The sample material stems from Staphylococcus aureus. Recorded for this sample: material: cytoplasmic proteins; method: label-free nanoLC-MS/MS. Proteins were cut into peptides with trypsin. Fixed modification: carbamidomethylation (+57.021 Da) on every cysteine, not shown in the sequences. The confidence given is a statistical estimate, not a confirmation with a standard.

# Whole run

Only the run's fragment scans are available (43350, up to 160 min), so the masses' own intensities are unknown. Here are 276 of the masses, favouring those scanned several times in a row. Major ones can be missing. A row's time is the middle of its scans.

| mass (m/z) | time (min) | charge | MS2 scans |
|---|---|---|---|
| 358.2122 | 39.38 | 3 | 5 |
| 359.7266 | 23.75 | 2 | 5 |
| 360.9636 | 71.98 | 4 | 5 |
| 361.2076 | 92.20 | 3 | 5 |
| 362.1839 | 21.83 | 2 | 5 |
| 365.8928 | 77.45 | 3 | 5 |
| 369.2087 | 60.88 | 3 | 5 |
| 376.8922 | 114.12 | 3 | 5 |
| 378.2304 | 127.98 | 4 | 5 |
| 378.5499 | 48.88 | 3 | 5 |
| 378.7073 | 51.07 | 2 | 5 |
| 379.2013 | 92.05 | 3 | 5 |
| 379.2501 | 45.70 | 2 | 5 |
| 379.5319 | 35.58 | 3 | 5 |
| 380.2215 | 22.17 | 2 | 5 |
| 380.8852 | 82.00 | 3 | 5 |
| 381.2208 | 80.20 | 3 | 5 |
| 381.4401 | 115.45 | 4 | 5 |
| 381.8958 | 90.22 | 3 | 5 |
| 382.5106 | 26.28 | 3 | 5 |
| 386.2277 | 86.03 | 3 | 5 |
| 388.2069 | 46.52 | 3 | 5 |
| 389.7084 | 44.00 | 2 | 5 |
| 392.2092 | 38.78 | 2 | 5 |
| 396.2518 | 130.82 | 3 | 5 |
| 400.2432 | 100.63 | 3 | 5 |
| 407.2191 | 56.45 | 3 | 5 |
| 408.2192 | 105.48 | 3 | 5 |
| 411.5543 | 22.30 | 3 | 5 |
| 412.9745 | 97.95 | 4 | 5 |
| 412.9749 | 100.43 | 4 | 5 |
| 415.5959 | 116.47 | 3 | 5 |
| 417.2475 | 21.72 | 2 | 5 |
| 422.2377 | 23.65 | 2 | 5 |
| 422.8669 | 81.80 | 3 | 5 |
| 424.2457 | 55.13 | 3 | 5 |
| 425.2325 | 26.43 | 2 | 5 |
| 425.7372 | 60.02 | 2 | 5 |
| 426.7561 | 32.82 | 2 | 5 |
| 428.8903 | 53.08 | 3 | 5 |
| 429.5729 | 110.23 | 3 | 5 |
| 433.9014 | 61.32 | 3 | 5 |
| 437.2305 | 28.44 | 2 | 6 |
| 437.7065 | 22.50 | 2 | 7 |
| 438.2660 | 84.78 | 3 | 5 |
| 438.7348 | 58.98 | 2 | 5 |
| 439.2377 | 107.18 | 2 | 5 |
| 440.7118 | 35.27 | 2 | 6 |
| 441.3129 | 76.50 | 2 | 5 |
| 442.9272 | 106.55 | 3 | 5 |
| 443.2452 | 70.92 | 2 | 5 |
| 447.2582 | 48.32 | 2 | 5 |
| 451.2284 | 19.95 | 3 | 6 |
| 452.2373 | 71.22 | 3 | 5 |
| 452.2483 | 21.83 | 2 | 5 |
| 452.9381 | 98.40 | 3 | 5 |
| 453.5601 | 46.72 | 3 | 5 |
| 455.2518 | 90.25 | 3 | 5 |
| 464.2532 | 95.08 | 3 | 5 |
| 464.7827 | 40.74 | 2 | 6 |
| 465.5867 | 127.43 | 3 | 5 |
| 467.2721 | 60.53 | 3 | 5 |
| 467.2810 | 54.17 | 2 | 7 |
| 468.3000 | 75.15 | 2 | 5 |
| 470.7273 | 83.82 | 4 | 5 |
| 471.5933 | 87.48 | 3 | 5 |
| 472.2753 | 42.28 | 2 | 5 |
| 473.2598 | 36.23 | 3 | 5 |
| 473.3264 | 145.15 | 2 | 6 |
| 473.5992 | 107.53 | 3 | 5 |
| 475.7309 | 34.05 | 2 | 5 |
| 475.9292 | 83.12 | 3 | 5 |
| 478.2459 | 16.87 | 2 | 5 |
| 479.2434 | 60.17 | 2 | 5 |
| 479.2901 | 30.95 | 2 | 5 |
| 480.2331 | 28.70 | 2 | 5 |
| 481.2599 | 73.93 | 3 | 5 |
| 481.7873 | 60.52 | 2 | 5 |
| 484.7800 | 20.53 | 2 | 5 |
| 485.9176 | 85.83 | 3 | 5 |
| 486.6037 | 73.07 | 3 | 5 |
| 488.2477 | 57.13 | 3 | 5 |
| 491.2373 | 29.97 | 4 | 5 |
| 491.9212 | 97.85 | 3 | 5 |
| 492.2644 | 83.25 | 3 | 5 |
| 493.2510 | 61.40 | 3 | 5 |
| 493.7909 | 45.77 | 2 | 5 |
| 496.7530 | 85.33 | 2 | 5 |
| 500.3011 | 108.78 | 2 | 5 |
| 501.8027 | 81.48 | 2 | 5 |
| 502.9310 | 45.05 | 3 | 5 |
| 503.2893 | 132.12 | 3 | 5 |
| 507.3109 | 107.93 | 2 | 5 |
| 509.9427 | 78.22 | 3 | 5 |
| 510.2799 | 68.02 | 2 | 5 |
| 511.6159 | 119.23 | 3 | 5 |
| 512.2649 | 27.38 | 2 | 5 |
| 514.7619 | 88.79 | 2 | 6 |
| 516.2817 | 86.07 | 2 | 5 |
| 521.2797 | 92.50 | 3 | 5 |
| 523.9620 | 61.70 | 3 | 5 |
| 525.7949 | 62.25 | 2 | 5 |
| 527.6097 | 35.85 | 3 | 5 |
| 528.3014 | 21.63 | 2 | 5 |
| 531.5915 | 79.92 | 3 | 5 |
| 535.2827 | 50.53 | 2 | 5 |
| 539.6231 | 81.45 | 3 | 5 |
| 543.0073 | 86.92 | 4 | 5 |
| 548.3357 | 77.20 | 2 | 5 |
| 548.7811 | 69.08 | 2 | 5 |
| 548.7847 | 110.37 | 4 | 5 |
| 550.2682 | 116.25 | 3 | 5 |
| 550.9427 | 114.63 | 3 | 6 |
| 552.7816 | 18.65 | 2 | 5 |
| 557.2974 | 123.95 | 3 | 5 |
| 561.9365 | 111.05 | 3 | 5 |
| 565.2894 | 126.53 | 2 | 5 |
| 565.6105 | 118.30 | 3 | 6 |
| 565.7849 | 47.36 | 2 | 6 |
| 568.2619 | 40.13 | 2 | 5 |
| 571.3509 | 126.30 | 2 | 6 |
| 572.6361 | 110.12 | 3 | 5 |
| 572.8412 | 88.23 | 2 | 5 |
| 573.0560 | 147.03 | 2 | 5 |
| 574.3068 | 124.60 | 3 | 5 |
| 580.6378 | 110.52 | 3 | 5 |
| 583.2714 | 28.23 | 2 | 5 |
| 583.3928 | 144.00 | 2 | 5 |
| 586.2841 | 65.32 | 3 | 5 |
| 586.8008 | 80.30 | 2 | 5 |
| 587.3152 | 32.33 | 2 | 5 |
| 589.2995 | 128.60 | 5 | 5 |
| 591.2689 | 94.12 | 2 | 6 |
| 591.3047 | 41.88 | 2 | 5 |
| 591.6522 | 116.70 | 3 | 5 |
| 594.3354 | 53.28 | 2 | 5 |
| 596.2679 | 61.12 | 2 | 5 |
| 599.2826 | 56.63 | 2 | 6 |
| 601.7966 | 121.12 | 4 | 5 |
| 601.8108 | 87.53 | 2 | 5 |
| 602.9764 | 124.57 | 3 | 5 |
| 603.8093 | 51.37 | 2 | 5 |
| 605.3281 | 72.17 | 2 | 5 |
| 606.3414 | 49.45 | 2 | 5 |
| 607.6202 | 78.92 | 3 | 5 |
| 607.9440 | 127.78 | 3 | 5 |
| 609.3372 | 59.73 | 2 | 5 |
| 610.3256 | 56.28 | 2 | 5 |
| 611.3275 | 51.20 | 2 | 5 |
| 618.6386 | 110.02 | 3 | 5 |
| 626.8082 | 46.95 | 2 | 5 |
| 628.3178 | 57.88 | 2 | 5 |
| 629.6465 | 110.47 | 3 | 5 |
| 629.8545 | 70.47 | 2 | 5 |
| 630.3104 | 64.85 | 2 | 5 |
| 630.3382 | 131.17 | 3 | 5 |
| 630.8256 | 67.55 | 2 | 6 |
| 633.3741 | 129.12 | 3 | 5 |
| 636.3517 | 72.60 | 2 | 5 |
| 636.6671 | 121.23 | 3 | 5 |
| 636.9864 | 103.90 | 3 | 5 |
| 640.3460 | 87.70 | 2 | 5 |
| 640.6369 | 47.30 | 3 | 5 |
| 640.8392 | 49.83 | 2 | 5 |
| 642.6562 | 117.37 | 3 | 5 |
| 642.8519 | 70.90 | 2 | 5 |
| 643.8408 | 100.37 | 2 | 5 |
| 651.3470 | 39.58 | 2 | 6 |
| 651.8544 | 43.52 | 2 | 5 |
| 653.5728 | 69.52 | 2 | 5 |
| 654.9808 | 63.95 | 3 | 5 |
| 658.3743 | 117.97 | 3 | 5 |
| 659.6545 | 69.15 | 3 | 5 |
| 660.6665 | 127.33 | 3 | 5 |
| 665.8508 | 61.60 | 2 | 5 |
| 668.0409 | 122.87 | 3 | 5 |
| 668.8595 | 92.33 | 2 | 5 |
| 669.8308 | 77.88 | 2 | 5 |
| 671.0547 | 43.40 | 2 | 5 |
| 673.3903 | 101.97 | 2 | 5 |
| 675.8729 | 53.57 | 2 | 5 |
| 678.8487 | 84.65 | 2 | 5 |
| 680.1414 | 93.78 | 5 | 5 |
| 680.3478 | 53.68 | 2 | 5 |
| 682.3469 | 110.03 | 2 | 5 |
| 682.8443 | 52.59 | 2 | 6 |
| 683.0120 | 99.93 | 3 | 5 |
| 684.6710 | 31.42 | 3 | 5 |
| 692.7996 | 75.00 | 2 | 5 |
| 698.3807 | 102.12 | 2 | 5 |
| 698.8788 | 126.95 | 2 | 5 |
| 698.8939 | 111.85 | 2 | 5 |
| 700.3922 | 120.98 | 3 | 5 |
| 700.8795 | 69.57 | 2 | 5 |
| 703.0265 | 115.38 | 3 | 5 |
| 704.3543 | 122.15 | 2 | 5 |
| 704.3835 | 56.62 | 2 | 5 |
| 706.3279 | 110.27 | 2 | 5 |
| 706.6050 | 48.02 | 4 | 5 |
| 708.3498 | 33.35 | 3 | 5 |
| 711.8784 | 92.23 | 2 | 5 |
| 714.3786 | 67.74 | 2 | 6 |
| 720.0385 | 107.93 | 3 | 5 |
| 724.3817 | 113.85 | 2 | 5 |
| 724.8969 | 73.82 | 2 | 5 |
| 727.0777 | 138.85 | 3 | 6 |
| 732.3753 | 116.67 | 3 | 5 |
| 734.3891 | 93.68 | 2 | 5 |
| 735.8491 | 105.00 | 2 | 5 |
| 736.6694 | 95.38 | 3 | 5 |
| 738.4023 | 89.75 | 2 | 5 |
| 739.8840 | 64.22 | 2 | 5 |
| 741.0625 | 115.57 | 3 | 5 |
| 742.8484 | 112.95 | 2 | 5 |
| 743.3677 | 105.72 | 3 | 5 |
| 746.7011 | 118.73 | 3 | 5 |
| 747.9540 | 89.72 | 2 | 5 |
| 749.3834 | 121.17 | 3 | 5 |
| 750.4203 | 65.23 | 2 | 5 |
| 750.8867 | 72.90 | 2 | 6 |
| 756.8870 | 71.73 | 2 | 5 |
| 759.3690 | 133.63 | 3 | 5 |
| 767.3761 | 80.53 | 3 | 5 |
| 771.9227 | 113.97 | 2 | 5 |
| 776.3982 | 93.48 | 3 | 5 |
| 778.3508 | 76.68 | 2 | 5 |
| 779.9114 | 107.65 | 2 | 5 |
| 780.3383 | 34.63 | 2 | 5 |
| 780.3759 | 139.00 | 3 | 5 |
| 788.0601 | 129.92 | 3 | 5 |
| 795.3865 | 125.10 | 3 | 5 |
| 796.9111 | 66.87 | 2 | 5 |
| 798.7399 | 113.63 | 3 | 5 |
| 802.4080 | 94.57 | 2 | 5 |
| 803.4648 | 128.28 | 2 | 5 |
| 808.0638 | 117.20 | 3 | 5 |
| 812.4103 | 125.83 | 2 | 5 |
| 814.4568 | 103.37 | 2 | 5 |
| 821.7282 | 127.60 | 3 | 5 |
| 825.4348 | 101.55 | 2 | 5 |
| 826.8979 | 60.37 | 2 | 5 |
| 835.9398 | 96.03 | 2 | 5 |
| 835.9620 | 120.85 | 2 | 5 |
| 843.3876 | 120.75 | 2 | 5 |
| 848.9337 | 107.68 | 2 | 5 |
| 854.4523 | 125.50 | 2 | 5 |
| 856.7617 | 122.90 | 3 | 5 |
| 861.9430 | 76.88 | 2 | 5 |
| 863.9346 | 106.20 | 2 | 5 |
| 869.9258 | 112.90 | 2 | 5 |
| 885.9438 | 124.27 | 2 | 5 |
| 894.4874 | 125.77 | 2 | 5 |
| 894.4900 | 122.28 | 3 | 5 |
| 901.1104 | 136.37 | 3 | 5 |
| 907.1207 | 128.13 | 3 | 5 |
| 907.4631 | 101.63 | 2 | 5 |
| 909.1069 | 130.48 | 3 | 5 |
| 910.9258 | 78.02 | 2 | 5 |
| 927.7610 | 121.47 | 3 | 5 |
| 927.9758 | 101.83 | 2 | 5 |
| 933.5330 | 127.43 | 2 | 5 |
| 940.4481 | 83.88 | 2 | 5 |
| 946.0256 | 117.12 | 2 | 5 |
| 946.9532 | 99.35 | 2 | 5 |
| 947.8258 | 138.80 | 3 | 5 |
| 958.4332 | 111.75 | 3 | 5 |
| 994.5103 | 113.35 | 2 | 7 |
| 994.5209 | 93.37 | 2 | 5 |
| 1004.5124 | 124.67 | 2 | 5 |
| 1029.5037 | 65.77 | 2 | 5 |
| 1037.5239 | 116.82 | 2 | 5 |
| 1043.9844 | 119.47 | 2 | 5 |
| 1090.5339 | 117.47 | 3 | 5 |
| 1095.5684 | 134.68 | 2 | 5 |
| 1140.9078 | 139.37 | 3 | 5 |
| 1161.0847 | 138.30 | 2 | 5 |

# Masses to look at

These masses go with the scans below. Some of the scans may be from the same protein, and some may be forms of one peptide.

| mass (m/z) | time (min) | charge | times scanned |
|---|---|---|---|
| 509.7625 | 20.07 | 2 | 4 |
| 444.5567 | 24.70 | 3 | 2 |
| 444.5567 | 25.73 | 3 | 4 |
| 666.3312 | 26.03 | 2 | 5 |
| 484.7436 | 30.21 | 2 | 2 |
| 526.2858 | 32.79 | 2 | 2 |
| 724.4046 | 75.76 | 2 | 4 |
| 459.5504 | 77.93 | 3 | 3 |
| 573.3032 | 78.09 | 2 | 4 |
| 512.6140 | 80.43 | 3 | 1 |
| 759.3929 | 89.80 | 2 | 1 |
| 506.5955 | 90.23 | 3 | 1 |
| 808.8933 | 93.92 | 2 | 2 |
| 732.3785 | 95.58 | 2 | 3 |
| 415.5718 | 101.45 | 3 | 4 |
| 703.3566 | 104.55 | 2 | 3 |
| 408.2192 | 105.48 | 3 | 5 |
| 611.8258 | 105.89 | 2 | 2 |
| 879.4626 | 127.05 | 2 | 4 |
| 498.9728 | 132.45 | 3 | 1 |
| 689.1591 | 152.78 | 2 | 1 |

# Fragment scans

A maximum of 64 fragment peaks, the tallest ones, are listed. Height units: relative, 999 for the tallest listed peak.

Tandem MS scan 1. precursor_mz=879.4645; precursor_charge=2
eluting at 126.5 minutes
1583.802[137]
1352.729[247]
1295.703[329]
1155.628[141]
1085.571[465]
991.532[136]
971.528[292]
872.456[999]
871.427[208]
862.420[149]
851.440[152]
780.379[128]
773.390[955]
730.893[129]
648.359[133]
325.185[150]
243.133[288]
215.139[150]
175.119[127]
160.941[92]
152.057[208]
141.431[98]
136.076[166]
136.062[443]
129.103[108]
ID: IEYGPLNVVGLNAGEGR
Estimated confidence: high, 99%
Close rivals: none
Annotated peaks: y9 872.456, y8 773.390, y11 1085.571, y13 1295.703, y10 971.528, b2 243.133, y14 1352.729, immonium Y 136.076, a2 215.139, int(PLN) 325.185, b11 1155.628, b16 1583.802, y13²⁺ 648.359, y1 175.119

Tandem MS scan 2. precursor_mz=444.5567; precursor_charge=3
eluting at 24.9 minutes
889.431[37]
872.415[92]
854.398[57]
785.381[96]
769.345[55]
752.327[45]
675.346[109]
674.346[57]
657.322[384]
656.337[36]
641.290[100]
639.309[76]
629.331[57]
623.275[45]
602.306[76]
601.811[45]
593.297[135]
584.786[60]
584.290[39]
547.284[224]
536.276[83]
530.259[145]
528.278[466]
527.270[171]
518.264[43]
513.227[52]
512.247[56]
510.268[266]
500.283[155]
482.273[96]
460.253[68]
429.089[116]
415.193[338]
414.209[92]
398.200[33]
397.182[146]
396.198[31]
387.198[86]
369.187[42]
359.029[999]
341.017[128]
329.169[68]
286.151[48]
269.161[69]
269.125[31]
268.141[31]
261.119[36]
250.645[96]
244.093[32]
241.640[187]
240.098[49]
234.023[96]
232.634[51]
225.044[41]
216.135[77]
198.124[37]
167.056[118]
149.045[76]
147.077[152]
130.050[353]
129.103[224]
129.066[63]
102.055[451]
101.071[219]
ID: EREIEQSKANQ
Estimated confidence: high, 99%
Close rivals: none
Annotated peaks: b4 528.278, a1 102.055, b5 657.322, y1-NH3 130.050, b3 415.193, b4-H2O 510.268, y5 547.284, immonium Q 101.071, b9-H2O²⁺ 527.270, a4 500.283, y1 147.077, b3-H2O 397.182, y5-NH3 530.259, b10²⁺ 593.297, y6 675.346, b6 785.381, b7 872.415, a3 387.198, b9²⁺ 536.276, int(SK) 216.135, b5-H2O 639.309, y4 460.253, y1-H2O 129.066, b10-NH3²⁺ 584.786, a5 629.331, b7-H2O 854.398, b2 286.151, y10²⁺ 601.811, b10-H2O²⁺ 584.290, int(SK-H2O) 198.124, y2 261.119, y2-NH3 244.093, b2-NH3 269.125, b2-H2O 268.141

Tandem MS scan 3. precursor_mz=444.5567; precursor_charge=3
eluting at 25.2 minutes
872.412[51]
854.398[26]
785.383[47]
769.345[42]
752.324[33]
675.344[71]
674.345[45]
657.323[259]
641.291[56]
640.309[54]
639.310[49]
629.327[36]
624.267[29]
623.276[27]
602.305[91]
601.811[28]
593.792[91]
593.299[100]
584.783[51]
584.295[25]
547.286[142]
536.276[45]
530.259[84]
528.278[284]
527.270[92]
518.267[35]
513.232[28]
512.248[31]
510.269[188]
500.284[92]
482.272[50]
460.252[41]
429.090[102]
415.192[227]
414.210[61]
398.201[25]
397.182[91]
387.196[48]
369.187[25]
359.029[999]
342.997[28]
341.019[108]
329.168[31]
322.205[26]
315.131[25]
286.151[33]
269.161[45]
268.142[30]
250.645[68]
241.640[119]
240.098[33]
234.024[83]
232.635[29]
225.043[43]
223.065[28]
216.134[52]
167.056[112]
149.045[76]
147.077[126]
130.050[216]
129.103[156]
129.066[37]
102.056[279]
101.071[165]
The same precursor as scan 2 and at about the same time. The peaks in common include scan 2's b7, b9²⁺, b10²⁺, y1, y4, y5, y6 and y10²⁺.
ID: EREIEQSKANQ
Estimated confidence: high, 99%
Close rivals: none
Annotated peaks: b4 528.278, a1 102.056, b5 657.323, b3 415.192, y1-NH3 130.050, b4-H2O 510.269, immonium Q 101.071, y5 547.286, y1 147.077, b10²⁺ 593.299, a4 500.284, b9-H2O²⁺ 527.270, b3-H2O 397.182, y5-NH3 530.259, y6 675.344, int(SK) 216.134, b7 872.412, b10-NH3²⁺ 584.783, b5-H2O 639.310, a3 387.196, b6 785.383, b9²⁺ 536.276, y4 460.252, y1-H2O 129.066, a5 629.327, b2 286.151, b5²⁺ 329.168, b2-H2O 268.142, y10²⁺ 601.811, b7-H2O 854.398, b10-H2O²⁺ 584.295, y3-NH3 315.131

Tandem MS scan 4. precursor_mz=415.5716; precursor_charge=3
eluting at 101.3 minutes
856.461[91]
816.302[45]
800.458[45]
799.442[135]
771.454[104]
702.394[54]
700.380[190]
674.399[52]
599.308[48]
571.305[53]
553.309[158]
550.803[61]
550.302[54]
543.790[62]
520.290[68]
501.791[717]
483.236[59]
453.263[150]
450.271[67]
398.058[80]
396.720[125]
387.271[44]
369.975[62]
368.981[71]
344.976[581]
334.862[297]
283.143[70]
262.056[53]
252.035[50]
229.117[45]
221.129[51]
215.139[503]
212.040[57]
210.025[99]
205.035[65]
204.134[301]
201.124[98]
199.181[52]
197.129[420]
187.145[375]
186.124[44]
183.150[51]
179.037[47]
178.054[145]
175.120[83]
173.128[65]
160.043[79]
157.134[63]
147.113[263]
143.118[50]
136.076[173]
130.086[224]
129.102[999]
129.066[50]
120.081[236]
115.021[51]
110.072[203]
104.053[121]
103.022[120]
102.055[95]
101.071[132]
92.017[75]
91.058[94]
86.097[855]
ID: ELPIRADFVGK
Estimated confidence: high, 99%
Close rivals: none
Annotated peaks: y1-H2O 129.102, immonium L/I 86.097, y9²⁺ 501.791, a2 215.139, y2 204.134, y9³⁺ 334.862, y1 147.113, immonium F 120.081, y1-NH3 130.086, int(PIRADF) 700.380, int(PIRAD) 553.309, y7²⁺ 396.720, a1 102.055, y4 450.271, y2-H2O 186.124

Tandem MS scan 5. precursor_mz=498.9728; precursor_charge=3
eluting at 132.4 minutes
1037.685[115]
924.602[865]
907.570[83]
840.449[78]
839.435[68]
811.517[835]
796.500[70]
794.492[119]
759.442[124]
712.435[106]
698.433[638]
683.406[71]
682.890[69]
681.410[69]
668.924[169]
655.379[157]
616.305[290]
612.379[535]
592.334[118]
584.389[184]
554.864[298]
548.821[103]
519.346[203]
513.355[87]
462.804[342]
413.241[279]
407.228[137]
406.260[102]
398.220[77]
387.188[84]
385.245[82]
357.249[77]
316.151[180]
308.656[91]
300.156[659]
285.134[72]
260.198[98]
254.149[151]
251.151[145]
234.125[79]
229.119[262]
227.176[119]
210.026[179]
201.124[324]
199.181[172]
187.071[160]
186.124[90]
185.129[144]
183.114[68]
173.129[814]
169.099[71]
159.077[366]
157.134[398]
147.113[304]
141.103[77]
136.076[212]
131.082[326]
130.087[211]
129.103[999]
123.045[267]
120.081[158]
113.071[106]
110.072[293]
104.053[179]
ID: ASLDAILLNARPIK
Estimated confidence: high, 99%
Close rivals: none
Annotated peaks: y1-H2O 129.103, y8 924.602, y7 811.517, int(SL-CO) 173.129, int(LDA) 300.156, y6 698.433, y11²⁺ 612.379, int(AI-CO) 157.134, b2 159.077, y8²⁺ 462.804, a2 131.082, int(SL) 201.124, y1 147.113, y10²⁺ 554.864, int(LDAI) 413.241, int(LD) 229.119, y1-NH3 130.087, y9²⁺ 519.346, y5 584.389, int(SLD) 316.151, int(IL-CO) 199.181, y12²⁺ 668.924, int(DA) 187.071, b3-H2O 254.149, int(AI) 185.129, int(IL) 227.176, y7-NH3 794.492, y9 1037.685, y13²⁺ 712.435, y7²⁺ 406.260, y2 260.198, y4 513.355, b4 387.188, y8-NH3 907.570, y3 357.249, y6-NH3 681.410, int(SL-H2O) 183.114

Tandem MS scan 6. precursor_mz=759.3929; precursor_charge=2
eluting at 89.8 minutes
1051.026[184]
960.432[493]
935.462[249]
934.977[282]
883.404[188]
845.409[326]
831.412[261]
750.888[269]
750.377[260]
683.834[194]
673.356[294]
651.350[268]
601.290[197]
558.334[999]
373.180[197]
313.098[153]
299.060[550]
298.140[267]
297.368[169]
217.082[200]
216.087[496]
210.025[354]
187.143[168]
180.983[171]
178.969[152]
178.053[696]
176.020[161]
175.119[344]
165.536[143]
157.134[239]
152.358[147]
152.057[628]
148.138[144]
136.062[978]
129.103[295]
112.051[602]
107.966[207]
ID: SERIIMDDAAIQR
Estimated confidence: fairly high, 90%
Close rivals: none
Annotated peaks: y5 558.334, b8 960.432, y1 175.119, b7 845.409, y6 673.356, precursor-NH3²⁺ 750.888, y11²⁺ 651.350, precursor-H2O²⁺ 750.377, b2 217.082, b3 373.180

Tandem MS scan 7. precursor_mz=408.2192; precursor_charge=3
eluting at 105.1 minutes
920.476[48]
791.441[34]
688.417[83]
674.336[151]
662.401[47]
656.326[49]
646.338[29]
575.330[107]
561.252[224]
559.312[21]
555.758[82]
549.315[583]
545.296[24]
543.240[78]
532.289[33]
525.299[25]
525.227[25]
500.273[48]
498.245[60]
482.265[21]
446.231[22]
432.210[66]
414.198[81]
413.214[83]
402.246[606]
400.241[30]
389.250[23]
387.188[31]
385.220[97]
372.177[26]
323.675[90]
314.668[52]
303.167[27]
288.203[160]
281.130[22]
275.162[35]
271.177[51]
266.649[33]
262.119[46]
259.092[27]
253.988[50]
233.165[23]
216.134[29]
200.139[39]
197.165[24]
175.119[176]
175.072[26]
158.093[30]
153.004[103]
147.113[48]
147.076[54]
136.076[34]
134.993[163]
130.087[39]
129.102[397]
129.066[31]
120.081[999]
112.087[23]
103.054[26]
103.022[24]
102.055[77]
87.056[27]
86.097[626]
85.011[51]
ID: SSKEELFNLR
Estimated confidence: high, 99%
Close rivals: none
Annotated peaks: immonium F 120.081, immonium L/I 86.097, y3 402.246, y4 549.315, b5 561.252, y1 175.119, y2 288.203, b6 674.336, y3-NH3 385.220, b4-H2O 414.198, b5-H2O 543.240, immonium E 102.055, b4 432.210, a2 147.076, y2-NH3 271.177, b6-H2O 656.326, int(KEEL) 500.273, y7 920.476, y5 662.401, int(FN) 262.119, y4²⁺ 275.162, y6 791.441, y4-NH3 532.289, y4-NH3²⁺ 266.649, int(KEE) 387.188, y1-NH3 158.093, int(SK) 216.134, a6 646.338, b3 303.167, int(EE) 259.092, immonium N 87.056, b2 175.072, int(EEL) 372.177, immonium R-NH3 112.087, b5²⁺ 281.130

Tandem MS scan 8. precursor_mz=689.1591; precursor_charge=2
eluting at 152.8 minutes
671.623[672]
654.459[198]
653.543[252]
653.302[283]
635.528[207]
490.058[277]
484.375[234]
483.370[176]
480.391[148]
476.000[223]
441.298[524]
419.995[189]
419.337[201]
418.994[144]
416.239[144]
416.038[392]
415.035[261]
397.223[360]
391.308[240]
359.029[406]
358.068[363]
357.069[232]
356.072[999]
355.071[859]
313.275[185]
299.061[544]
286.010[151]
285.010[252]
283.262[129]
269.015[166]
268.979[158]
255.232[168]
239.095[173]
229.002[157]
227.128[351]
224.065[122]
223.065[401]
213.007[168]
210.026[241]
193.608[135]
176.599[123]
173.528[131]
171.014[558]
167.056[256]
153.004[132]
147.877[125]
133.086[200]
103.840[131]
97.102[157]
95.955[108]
ID: none found

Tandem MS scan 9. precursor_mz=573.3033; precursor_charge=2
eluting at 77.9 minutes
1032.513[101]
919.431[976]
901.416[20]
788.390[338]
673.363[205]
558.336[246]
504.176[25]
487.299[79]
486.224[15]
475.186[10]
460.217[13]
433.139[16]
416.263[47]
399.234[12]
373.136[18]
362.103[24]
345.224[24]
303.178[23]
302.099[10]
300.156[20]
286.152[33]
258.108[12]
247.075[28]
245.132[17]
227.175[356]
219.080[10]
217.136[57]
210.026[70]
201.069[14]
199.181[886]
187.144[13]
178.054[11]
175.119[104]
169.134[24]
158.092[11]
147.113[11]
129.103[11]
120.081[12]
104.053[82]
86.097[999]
Against scan 6, this peptide measures about 372.18 Da lighter. The peaks in common include that scan's y1, y5 and y6.
ID: IIMDDAAIQR
Estimated confidence: high, 99%
Close rivals: none
Annotated peaks: immonium L/I 86.097, y8 919.431, a2 199.181, b2 227.175, y7 788.390, y5 558.336, y6 673.363, y1 175.119, y9 1032.513, immonium M 104.053, y4 487.299, int(IM-CO) 217.136, y3 416.263, y2-NH3 286.152, int(MD) 247.075, int(MDD) 362.103, y2 303.178, y8-H2O 901.416, int(DDAA) 373.136, int(IM) 245.132, int(MDDA) 433.139, y8²⁺ 460.217, int(DAA) 258.108, y3-NH3 399.234, y1-NH3 158.092, int(MD-CO) 219.080, int(IMDD) 475.186, int(DDA) 302.099

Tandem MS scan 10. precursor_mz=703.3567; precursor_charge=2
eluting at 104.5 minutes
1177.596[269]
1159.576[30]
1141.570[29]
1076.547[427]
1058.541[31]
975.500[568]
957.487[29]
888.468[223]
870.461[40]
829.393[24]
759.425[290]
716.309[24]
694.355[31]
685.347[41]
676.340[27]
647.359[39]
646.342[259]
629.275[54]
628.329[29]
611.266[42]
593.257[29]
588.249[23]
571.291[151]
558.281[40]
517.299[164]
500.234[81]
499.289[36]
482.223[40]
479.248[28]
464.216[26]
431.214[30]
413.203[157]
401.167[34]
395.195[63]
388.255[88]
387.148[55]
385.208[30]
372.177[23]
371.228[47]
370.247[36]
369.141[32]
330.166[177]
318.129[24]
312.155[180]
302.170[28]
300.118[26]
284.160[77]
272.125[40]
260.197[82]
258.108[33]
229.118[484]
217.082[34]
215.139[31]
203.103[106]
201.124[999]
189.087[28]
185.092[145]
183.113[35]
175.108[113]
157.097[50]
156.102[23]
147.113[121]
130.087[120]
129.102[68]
ID: DLTTSEIEEQIK
Estimated confidence: high, 99%
Close rivals: none
Annotated peaks: a2 201.124, y8 975.500, b2 229.118, y9 1076.547, y6 759.425, y10 1177.596, y5 646.342, y7 888.468, b3-H2O 312.155, b3 330.166, y4 517.299, b4-H2O 413.203, int(TT-H2O) 185.092, y1 147.113, y1-NH3 130.087, int(TT-CO) 175.108, int(TT) 203.103, y3 388.255, y2 260.197, b5-H2O 500.234, y1-H2O 129.102, int(EEQ) 387.148, b6-H2O 629.275, y3-NH3 371.228, y7-H2O 870.461, y3-H2O 370.247, y4-H2O 499.289, int(SE) 217.082, int(EQ) 258.108, int(EEQ-H2O) 369.141, y9-H2O 1058.541, precursor-H2O²⁺ 694.355, int(LT) 215.139, b4 431.214, y10-H2O 1159.576, y8-H2O 957.487, y5-H2O 628.329, int(TS) 189.087, a3 302.170, y8-H2O²⁺ 479.248, int(TSE-H2O) 300.118, int(TSE) 318.129, int(EIE) 372.177

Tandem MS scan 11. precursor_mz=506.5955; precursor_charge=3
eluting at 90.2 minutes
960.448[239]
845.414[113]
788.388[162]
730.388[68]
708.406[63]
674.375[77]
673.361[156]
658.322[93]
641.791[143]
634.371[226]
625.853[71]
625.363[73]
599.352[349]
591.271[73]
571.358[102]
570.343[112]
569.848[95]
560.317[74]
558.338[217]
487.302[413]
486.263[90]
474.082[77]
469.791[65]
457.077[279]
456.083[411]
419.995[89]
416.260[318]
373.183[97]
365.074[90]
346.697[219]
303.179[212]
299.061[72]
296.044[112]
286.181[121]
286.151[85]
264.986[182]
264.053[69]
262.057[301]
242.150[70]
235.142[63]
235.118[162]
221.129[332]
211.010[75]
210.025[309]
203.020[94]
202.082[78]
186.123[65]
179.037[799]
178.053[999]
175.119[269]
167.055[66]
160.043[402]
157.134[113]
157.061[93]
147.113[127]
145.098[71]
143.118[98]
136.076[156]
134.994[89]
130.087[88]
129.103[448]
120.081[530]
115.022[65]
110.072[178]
Same neutral mass as scan 6, in a different charge state and at about the same time. Recurring here: that scan's b3, b7, b8, y1, y5 and y6.
ID: SERIIMDDAAIQR
Estimated confidence: high, 99%
Close rivals: none
Annotated peaks: y4 487.302, b5 599.352, y3 416.260, y1 175.119, b8 960.448, y5 558.338, y2 303.179, y7 788.388, y6 673.361, b7 845.414, a5 571.358, b3 373.183, b4 486.263, y2-NH3 286.151, b6 730.388

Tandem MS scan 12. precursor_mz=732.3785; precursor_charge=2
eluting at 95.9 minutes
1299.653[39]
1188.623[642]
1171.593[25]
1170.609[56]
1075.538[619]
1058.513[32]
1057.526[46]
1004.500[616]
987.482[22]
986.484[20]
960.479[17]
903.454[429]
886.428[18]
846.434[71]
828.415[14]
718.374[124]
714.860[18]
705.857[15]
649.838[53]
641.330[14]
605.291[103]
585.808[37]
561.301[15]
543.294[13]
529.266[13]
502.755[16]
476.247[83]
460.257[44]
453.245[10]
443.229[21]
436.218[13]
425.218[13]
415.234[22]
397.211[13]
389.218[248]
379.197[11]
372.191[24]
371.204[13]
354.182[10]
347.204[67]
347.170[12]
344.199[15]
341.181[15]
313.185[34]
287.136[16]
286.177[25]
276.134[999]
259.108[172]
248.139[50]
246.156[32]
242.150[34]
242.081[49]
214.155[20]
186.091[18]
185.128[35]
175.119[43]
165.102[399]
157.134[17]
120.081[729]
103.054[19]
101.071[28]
ID: FQLATGQLEETAR
Estimated confidence: high, 99%
Close rivals: none
Annotated peaks: b2 276.134, immonium F 120.081, y11 1188.623, y10 1075.538, y9 1004.500, y8 903.454, b3 389.218, b2-NH3 259.108, y6 718.374, y5 605.291, y4 476.247, y7 846.434, y3 347.204, y11-H2O 1170.609, y12-H2O²⁺ 649.838, a2 248.139, y10-H2O 1057.526, b4 460.257, y1 175.119, y12-NH3 1299.653, y11-H2O²⁺ 585.808, int(LA) 185.128, int(QLA) 313.185, int(QL) 242.150, y10-NH3 1058.513, y2 246.156, immonium Q 101.071, int(LAT) 286.177, y11-NH3 1171.593, b3-NH3 372.191, y9-NH3 987.482, b4-NH3 443.229, int(QL-CO) 214.155, y9-H2O 986.484, y8-NH3 886.428, int(LA-CO) 157.134, y9²⁺ 502.755, int(TGQ) 287.136, b5 561.301, y7-H2O 828.415, b3-H2O 371.204, y10-H2O²⁺ 529.266, b5-H2O 543.294

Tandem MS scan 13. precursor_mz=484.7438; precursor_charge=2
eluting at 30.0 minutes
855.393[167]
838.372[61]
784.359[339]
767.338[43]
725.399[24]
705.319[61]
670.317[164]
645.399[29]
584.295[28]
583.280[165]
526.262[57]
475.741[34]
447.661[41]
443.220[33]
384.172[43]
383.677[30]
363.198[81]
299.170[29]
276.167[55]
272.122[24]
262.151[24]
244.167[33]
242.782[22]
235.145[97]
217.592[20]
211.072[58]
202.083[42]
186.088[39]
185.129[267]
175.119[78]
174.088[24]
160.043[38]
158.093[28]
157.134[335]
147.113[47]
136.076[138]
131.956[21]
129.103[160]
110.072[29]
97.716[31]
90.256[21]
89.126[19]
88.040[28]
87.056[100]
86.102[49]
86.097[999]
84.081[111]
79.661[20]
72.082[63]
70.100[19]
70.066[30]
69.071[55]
ID: IANSGYTSR
Estimated confidence: high, 99%
Close rivals: none
Annotated peaks: immonium L/I 86.097, y7 784.359, a2 157.134, b2 185.129, y8 855.393, y5 583.280, y6 670.317, immonium Y 136.076, immonium N 87.056, y3 363.198, y1 175.119, y8-NH3 838.372, y4 526.262, y7-NH3 767.338, y7-NH3²⁺ 384.172, int(NS) 202.083, int(AN) 186.088, precursor-H2O²⁺ 475.741, b5 443.220, y7-H2O²⁺ 383.677, b3 299.170, y1-NH3 158.093, int(NS-CO) 174.088, y2 262.151

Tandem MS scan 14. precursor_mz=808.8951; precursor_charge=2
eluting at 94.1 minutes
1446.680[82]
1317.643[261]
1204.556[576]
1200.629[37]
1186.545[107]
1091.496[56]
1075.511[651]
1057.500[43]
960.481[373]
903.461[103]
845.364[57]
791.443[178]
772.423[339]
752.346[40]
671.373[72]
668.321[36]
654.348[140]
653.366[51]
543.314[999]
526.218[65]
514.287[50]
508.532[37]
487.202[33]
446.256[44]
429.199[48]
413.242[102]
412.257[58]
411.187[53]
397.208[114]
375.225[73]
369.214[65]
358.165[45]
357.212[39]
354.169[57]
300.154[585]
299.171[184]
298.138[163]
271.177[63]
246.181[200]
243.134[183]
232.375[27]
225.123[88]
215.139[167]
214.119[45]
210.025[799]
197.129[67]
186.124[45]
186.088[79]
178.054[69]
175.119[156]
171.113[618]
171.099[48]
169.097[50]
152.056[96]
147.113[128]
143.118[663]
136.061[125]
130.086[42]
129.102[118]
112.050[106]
ID: GIELEDGMTQPAEVK
Estimated confidence: high, 99%
Close rivals: none
Annotated peaks: y5 543.314, a2 143.118, y10 1075.511, b2 171.113, b3 300.154, y11 1204.556, y9 960.481, y7 772.423, y12 1317.643, y2 246.181, int(IE) 243.134, int(IE-CO) 215.139, int(PAE) 298.138, y6-NH3 654.348, y1 147.113, y1-H2O 129.102, int(PAEV) 397.208, y11-H2O 1186.545, y8 903.461, b4 413.242, int(IE-H2O) 225.123, y13 1446.680, y3 375.225, y6 671.373, b8 845.364, y6-H2O 653.366, int(PA) 169.097, y4 446.256, y10-H2O 1057.500, y1-NH3 130.086, y3-H2O 357.212, int(ELED) 487.202

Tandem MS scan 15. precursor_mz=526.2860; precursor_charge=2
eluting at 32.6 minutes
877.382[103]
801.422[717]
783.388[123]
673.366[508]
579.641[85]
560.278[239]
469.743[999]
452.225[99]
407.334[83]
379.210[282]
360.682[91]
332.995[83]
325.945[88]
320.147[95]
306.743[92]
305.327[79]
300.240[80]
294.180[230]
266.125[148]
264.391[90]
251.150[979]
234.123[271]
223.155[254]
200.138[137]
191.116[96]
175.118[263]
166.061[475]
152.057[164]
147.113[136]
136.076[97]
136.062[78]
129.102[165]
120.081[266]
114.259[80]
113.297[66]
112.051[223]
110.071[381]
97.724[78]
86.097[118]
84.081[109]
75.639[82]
ID: IHQIEQQR
Estimated confidence: high, 99%
Close rivals: none
Annotated peaks: y7²⁺ 469.743, b2 251.150, y6 801.422, y5 673.366, immonium H 110.071, b3 379.210, y1 175.118, a2 223.155, y4 560.278, int(HQ) 266.125, immonium L/I 86.097

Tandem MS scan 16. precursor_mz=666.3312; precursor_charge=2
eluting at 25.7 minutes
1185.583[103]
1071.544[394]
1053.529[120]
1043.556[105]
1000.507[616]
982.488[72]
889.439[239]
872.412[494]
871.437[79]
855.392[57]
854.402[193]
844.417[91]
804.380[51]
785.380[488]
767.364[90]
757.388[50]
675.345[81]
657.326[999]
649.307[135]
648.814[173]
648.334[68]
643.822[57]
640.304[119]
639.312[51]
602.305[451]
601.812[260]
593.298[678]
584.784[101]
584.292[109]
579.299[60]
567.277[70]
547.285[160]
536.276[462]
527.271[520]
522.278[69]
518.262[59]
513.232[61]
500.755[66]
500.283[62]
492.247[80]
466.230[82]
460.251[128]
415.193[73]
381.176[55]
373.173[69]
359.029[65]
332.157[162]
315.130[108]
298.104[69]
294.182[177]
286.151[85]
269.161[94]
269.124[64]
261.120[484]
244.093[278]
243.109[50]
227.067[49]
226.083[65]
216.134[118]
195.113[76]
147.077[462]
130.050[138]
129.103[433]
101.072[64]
The same neutral mass as scan 2, in a different charge state. Recurring here: that scan's b9²⁺, b10²⁺, y1, y2, y4, y5, y6 and y10²⁺.
ID: EREIEQSKANQ
Estimated confidence: high, 99%
Close rivals: none
Annotated peaks: b5 657.326, b10²⁺ 593.298, b8 1000.507, b9-H2O²⁺ 527.271, b7 872.412, b6 785.380, y2 261.120, b9²⁺ 536.276, y1 147.077, b9 1071.544, y2-NH3 244.093, y10²⁺ 601.812, b7-H2O 854.402, y3 332.157, y5 547.285, y1-NH3 130.050, y4 460.251, b9-H2O 1053.529, int(SK) 216.134, b10-H2O²⁺ 584.292, y3-NH3 315.130, a9 1043.556, b10 1185.583, b10-NH3²⁺ 584.784, a7 844.417, b6-H2O 767.364, b2 286.151, y6 675.345, b8-NH3²⁺ 492.247, b3 415.193, b8-H2O 982.488, b8²⁺ 500.755, b2-NH3 269.124, immonium Q 101.072, b7-NH3 855.392, y7 804.380, b5-H2O 639.312, a6 757.388, y2-H2O 243.109

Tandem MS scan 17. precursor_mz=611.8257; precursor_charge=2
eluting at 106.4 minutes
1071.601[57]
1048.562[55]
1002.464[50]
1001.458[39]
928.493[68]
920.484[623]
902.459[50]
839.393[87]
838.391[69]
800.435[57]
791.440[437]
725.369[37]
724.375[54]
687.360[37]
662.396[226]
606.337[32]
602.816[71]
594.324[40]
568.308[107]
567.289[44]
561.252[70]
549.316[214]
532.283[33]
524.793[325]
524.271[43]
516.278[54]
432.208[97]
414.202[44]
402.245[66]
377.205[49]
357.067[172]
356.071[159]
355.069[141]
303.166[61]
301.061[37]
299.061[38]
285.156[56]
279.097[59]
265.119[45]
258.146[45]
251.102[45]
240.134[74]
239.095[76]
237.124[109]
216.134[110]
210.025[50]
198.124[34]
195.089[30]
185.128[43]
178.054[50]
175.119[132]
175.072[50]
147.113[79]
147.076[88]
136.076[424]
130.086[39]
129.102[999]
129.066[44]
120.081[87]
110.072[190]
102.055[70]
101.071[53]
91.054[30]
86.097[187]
Same neutral mass as scan 7, at another charge. Recurring here: that scan's b4, b5, y1, y3, y4, y5, y6 and y7.
ID: SSKEELFNLR
Estimated confidence: high, 99%
Close rivals: none
Annotated peaks: y7 920.484, y6 791.440, y8²⁺ 524.793, y5 662.396, y4 549.316, immonium L/I 86.097, y1 175.119, int(SK) 216.134, y9²⁺ 568.308, b4 432.208, a2 147.076, immonium F 120.081, int(KE-H2O) 240.134, precursor-H2O²⁺ 602.816, b5 561.252, immonium E 102.055, y3 402.245, b3 303.166, b3-H2O 285.156, y8-NH3²⁺ 516.278, b2 175.072, int(KE) 258.146, b4-H2O 414.202, int(SK-H2O) 198.124, y4-NH3 532.283
Likely co-fragmented peptide: TYSSYEVYDAQFTEK, charge 3, m/z 610.94; its peaks: y1 147.113, b2 265.119, y3 377.205, y4 524.271, y7 838.391, y8 1001.458

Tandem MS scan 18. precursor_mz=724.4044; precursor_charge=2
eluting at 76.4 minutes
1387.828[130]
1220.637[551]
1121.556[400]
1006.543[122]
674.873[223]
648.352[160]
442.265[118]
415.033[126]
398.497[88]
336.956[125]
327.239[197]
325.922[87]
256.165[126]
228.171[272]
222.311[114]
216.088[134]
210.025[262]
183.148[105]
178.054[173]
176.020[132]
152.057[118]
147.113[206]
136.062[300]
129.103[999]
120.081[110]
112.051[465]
ID: VKVN[Deamidated]GTTVTELGTK
Estimated confidence: fairly high, 90%
Close rivals: none
Annotated peaks: y1-H2O 129.103, y12 1220.637, b2 228.171, y13²⁺ 674.873, y1 147.113, b3 327.239, y6 648.352, y10 1006.543, b4 442.265

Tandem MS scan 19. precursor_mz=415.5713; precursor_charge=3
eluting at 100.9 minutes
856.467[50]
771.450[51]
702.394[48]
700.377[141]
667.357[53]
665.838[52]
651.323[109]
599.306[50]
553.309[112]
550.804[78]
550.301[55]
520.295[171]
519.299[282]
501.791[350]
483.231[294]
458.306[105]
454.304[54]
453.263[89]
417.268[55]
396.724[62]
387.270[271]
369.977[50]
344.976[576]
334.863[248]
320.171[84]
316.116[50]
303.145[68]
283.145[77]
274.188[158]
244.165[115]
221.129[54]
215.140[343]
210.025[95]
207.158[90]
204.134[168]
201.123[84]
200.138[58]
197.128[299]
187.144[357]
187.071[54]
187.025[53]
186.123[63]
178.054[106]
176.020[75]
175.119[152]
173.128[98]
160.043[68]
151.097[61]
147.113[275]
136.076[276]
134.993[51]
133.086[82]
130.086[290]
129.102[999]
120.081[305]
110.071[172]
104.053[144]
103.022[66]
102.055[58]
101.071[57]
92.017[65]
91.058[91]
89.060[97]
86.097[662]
The same precursor as scan 4 and at about the same time. Recurring here: that scan's y1, y2, y7²⁺, y9²⁺ and y9³⁺.
ID: ELPIRADFVGK
Estimated confidence: fairly high, 90%
Close rivals: none
Annotated peaks: y1-H2O 129.102, immonium L/I 86.097, y9²⁺ 501.791, a2 215.140, immonium F 120.081, y1-NH3 130.086, y1 147.113, y9³⁺ 334.863, y2 204.134, int(PIRADF) 700.377, int(PIRAD) 553.309, b4 453.263, y2-H2O 186.123, y7²⁺ 396.724, a1 102.055

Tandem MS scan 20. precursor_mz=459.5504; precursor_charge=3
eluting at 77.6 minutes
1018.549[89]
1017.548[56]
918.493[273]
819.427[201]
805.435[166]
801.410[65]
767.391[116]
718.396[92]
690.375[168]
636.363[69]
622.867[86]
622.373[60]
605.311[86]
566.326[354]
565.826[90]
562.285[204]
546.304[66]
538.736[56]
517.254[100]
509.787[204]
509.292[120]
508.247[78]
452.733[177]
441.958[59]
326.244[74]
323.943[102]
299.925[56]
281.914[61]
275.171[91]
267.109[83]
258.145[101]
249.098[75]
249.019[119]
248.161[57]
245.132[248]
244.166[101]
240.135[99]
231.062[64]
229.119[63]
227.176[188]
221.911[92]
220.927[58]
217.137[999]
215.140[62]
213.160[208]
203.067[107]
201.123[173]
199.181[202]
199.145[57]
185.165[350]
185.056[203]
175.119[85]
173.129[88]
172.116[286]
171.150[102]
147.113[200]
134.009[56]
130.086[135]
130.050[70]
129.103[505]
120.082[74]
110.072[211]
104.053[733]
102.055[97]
ID: DDIEHMSSLTTK
Estimated confidence: high, 99%
Close rivals: none
Annotated peaks: immonium M 104.053, y1-H2O 129.103, immonium H 110.072, y1 147.113, y8²⁺ 452.733, y1-NH3 130.086, y7 767.391, a2 203.067, y9²⁺ 517.254, immonium E 102.055, y9-H2O²⁺ 508.247, y6 636.363, b2 231.062, y2 248.161
Likely co-fragmented peptide: MLLVVEKGTEQK, charge 3, m/z 458.93; its peaks: b2 245.132, y2 275.171, y5 562.285, y6 690.375, y7 819.427, y8 918.493

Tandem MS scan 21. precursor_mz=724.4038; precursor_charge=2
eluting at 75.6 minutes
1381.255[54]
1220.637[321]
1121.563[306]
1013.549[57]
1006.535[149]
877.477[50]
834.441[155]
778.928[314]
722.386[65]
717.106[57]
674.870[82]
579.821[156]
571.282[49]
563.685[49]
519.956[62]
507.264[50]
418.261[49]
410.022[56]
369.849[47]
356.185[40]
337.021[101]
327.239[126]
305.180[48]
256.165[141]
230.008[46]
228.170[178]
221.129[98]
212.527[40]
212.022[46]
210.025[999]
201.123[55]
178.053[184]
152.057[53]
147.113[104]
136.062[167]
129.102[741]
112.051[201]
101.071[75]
Same precursor as scan 18. Recurring here: that scan's b2, b3, y1, y10, y12 and y13²⁺.
ID: VKVN[Deamidated]GTTVTELGTK
Estimated confidence: high, 98%
Close rivals: none
Annotated peaks: y1-H2O 129.102, y12 1220.637, y11 1121.563, b2 228.170, y10 1006.535, b3 327.239, y1 147.113, y13²⁺ 674.870, b10-NH3²⁺ 507.264, y4 418.261, y3 305.180

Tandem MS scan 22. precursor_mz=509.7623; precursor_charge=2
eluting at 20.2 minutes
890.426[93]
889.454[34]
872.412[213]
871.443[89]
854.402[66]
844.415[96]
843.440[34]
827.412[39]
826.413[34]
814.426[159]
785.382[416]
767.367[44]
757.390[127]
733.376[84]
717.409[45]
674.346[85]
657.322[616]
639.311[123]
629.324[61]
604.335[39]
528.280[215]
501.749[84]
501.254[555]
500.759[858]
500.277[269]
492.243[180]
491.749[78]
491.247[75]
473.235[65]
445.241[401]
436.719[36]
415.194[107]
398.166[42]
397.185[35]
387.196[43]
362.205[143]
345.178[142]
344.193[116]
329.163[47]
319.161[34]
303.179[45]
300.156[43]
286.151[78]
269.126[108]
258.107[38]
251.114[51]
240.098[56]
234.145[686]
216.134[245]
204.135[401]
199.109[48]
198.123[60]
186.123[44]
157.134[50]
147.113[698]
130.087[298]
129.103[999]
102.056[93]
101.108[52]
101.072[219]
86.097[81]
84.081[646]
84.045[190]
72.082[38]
Compared with scan 16, the neutral mass is about 313.14 Da lighter. Shared peaks include that scan's b2, b3, b5, b6 and b7. Moved by the same mass, divided by the ion's charge: that scan's y4 to 147.113 (y1 here), y5 to 234.145 (y2 here), y6 to 362.205 (y3 here), y7 to 491.247 (y4 here), y10²⁺ to 445.241 (y7²⁺ here).
ID: EREIEQSK
Estimated confidence: high, 99%
Close rivals: none
Annotated peaks: y1-H2O 129.103, precursor-H2O²⁺ 500.759, y1 147.113, y2 234.145, immonium K-NH3 84.081, b5 657.322, precursor-NH3²⁺ 501.254, b6 785.382, y7²⁺ 445.241, y1-NH3 130.087, y2-H2O 216.134, immonium Q 101.072, b4 528.280, b7 872.412, immonium E-H2O 84.045, y3 362.205, y3-NH3 345.178, a6 757.390, b5-H2O 639.311, y3-H2O 344.193, b2-NH3 269.126, b3 415.194, a7 844.415, a1 102.056, y6 733.376, immonium L/I 86.097, b2 286.151, y4 491.247, b7-H2O 854.402, y4-H2O 473.235, a5 629.324, int(EQ-H2O) 240.098, immonium K 101.108, b5²⁺ 329.163, b6-H2O 767.367, a3 387.196, b3-NH3 398.166, y5 604.335, int(EQ) 258.107, b3-H2O 397.185

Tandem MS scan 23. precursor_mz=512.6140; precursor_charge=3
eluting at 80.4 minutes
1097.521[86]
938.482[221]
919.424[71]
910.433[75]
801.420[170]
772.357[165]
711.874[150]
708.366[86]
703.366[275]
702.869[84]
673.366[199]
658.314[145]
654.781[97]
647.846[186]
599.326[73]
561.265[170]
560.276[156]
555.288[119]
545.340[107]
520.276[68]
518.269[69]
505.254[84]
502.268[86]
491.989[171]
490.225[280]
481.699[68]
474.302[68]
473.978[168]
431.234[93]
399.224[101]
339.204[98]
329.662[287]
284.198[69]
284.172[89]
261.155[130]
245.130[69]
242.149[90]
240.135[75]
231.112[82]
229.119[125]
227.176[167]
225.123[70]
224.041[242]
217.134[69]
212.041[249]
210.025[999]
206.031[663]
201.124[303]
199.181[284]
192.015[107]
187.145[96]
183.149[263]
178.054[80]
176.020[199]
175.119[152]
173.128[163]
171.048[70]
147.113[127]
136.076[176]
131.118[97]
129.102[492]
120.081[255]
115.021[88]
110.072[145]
Compared with scan 15, this peptide measures about 484.26 Da heavier. Recurring here: scan 15's y1, y4, y5 and y6. Moved by the same mass, divided by the ion's charge: that scan's y7²⁺ to 711.874 (y11²⁺ here).
ID: IQDKIHQIEQQR
Estimated confidence: high, 99%
Close rivals: none
Annotated peaks: y11-NH3²⁺ 703.366, y7 938.482, y5 673.366, y10²⁺ 647.846, y6 801.420, y4 560.276, y1 175.119, y11²⁺ 711.874, immonium H 110.072, y3 431.234, b2 242.149, y11-H2O²⁺ 702.869, b2-NH3 225.123

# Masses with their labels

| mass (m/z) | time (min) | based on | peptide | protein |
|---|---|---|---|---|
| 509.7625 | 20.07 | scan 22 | EREIEQSK | rpmC |
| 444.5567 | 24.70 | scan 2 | EREIEQSKANQ | rpmC |
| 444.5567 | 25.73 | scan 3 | EREIEQSKANQ | rpmC |
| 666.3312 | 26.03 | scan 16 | EREIEQSKANQ | rpmC |
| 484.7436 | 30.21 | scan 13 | IANSGYTSR | Pseudouridine synthase (A0A6A9GWF0) |
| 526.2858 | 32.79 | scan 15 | IHQIEQQR | pyrR |
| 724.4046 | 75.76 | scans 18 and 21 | VKVN[Deamidated]GTTVTELGTK | Pseudouridine synthase (A0A6A9GWF0) |
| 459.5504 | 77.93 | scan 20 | DDIEHMSSLTTK | pyrR |
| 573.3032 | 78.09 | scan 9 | IIMDDAAIQR | pyrR |
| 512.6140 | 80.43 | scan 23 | IQDKIHQIEQQR | pyrR |
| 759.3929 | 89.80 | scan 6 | SERIIMDDAAIQR | pyrR |
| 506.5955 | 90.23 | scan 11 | SERIIMDDAAIQR | pyrR |
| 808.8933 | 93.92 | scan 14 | GIELEDGMTQPAEVK | Pseudouridine synthase (A0A6A9GWF0) |
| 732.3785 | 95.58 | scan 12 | FQLATGQLEETAR | rpmC |
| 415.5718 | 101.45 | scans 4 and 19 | ELPIRADFVGK | pyrR |
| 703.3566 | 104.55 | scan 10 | DLTTSEIEEQIK | rpmC |
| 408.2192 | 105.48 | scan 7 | SSKEELFNLR | rpmC |
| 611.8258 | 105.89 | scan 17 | SSKEELFNLR | rpmC |
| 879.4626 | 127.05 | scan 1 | IEYGPLNVVGLNAGEGR | Pseudouridine synthase (A0A6A9GWF0) |
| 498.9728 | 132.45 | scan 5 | ASLDAILLNARPIK | pyrR |
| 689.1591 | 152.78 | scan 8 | no label | - |

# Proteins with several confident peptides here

- Scans 1, 13, 14, 18 and 21: 4 peptides of Pseudouridine synthase (GAY51_08615, A0A6A9GWF0). These scans cover residues 12-20, 32-45, 155-169 and 211-227 of its 245 residues.
- Scans 2, 3, 7, 10, 12, 16, 17 and 22: 5 peptides of Large ribosomal subunit protein uL29 (rpmC, P66172). These scans cover residues 8-42 and 59-69 of its 69 residues.
- Scans 4, 5, 6, 9, 11, 15, 19, 20 and 23: 7 peptides of Bifunctional protein PyrR (pyrR, P65943). These scans cover residues 2-14, 49-60, 73-84, 113-126 and 139-149 of its 175 residues.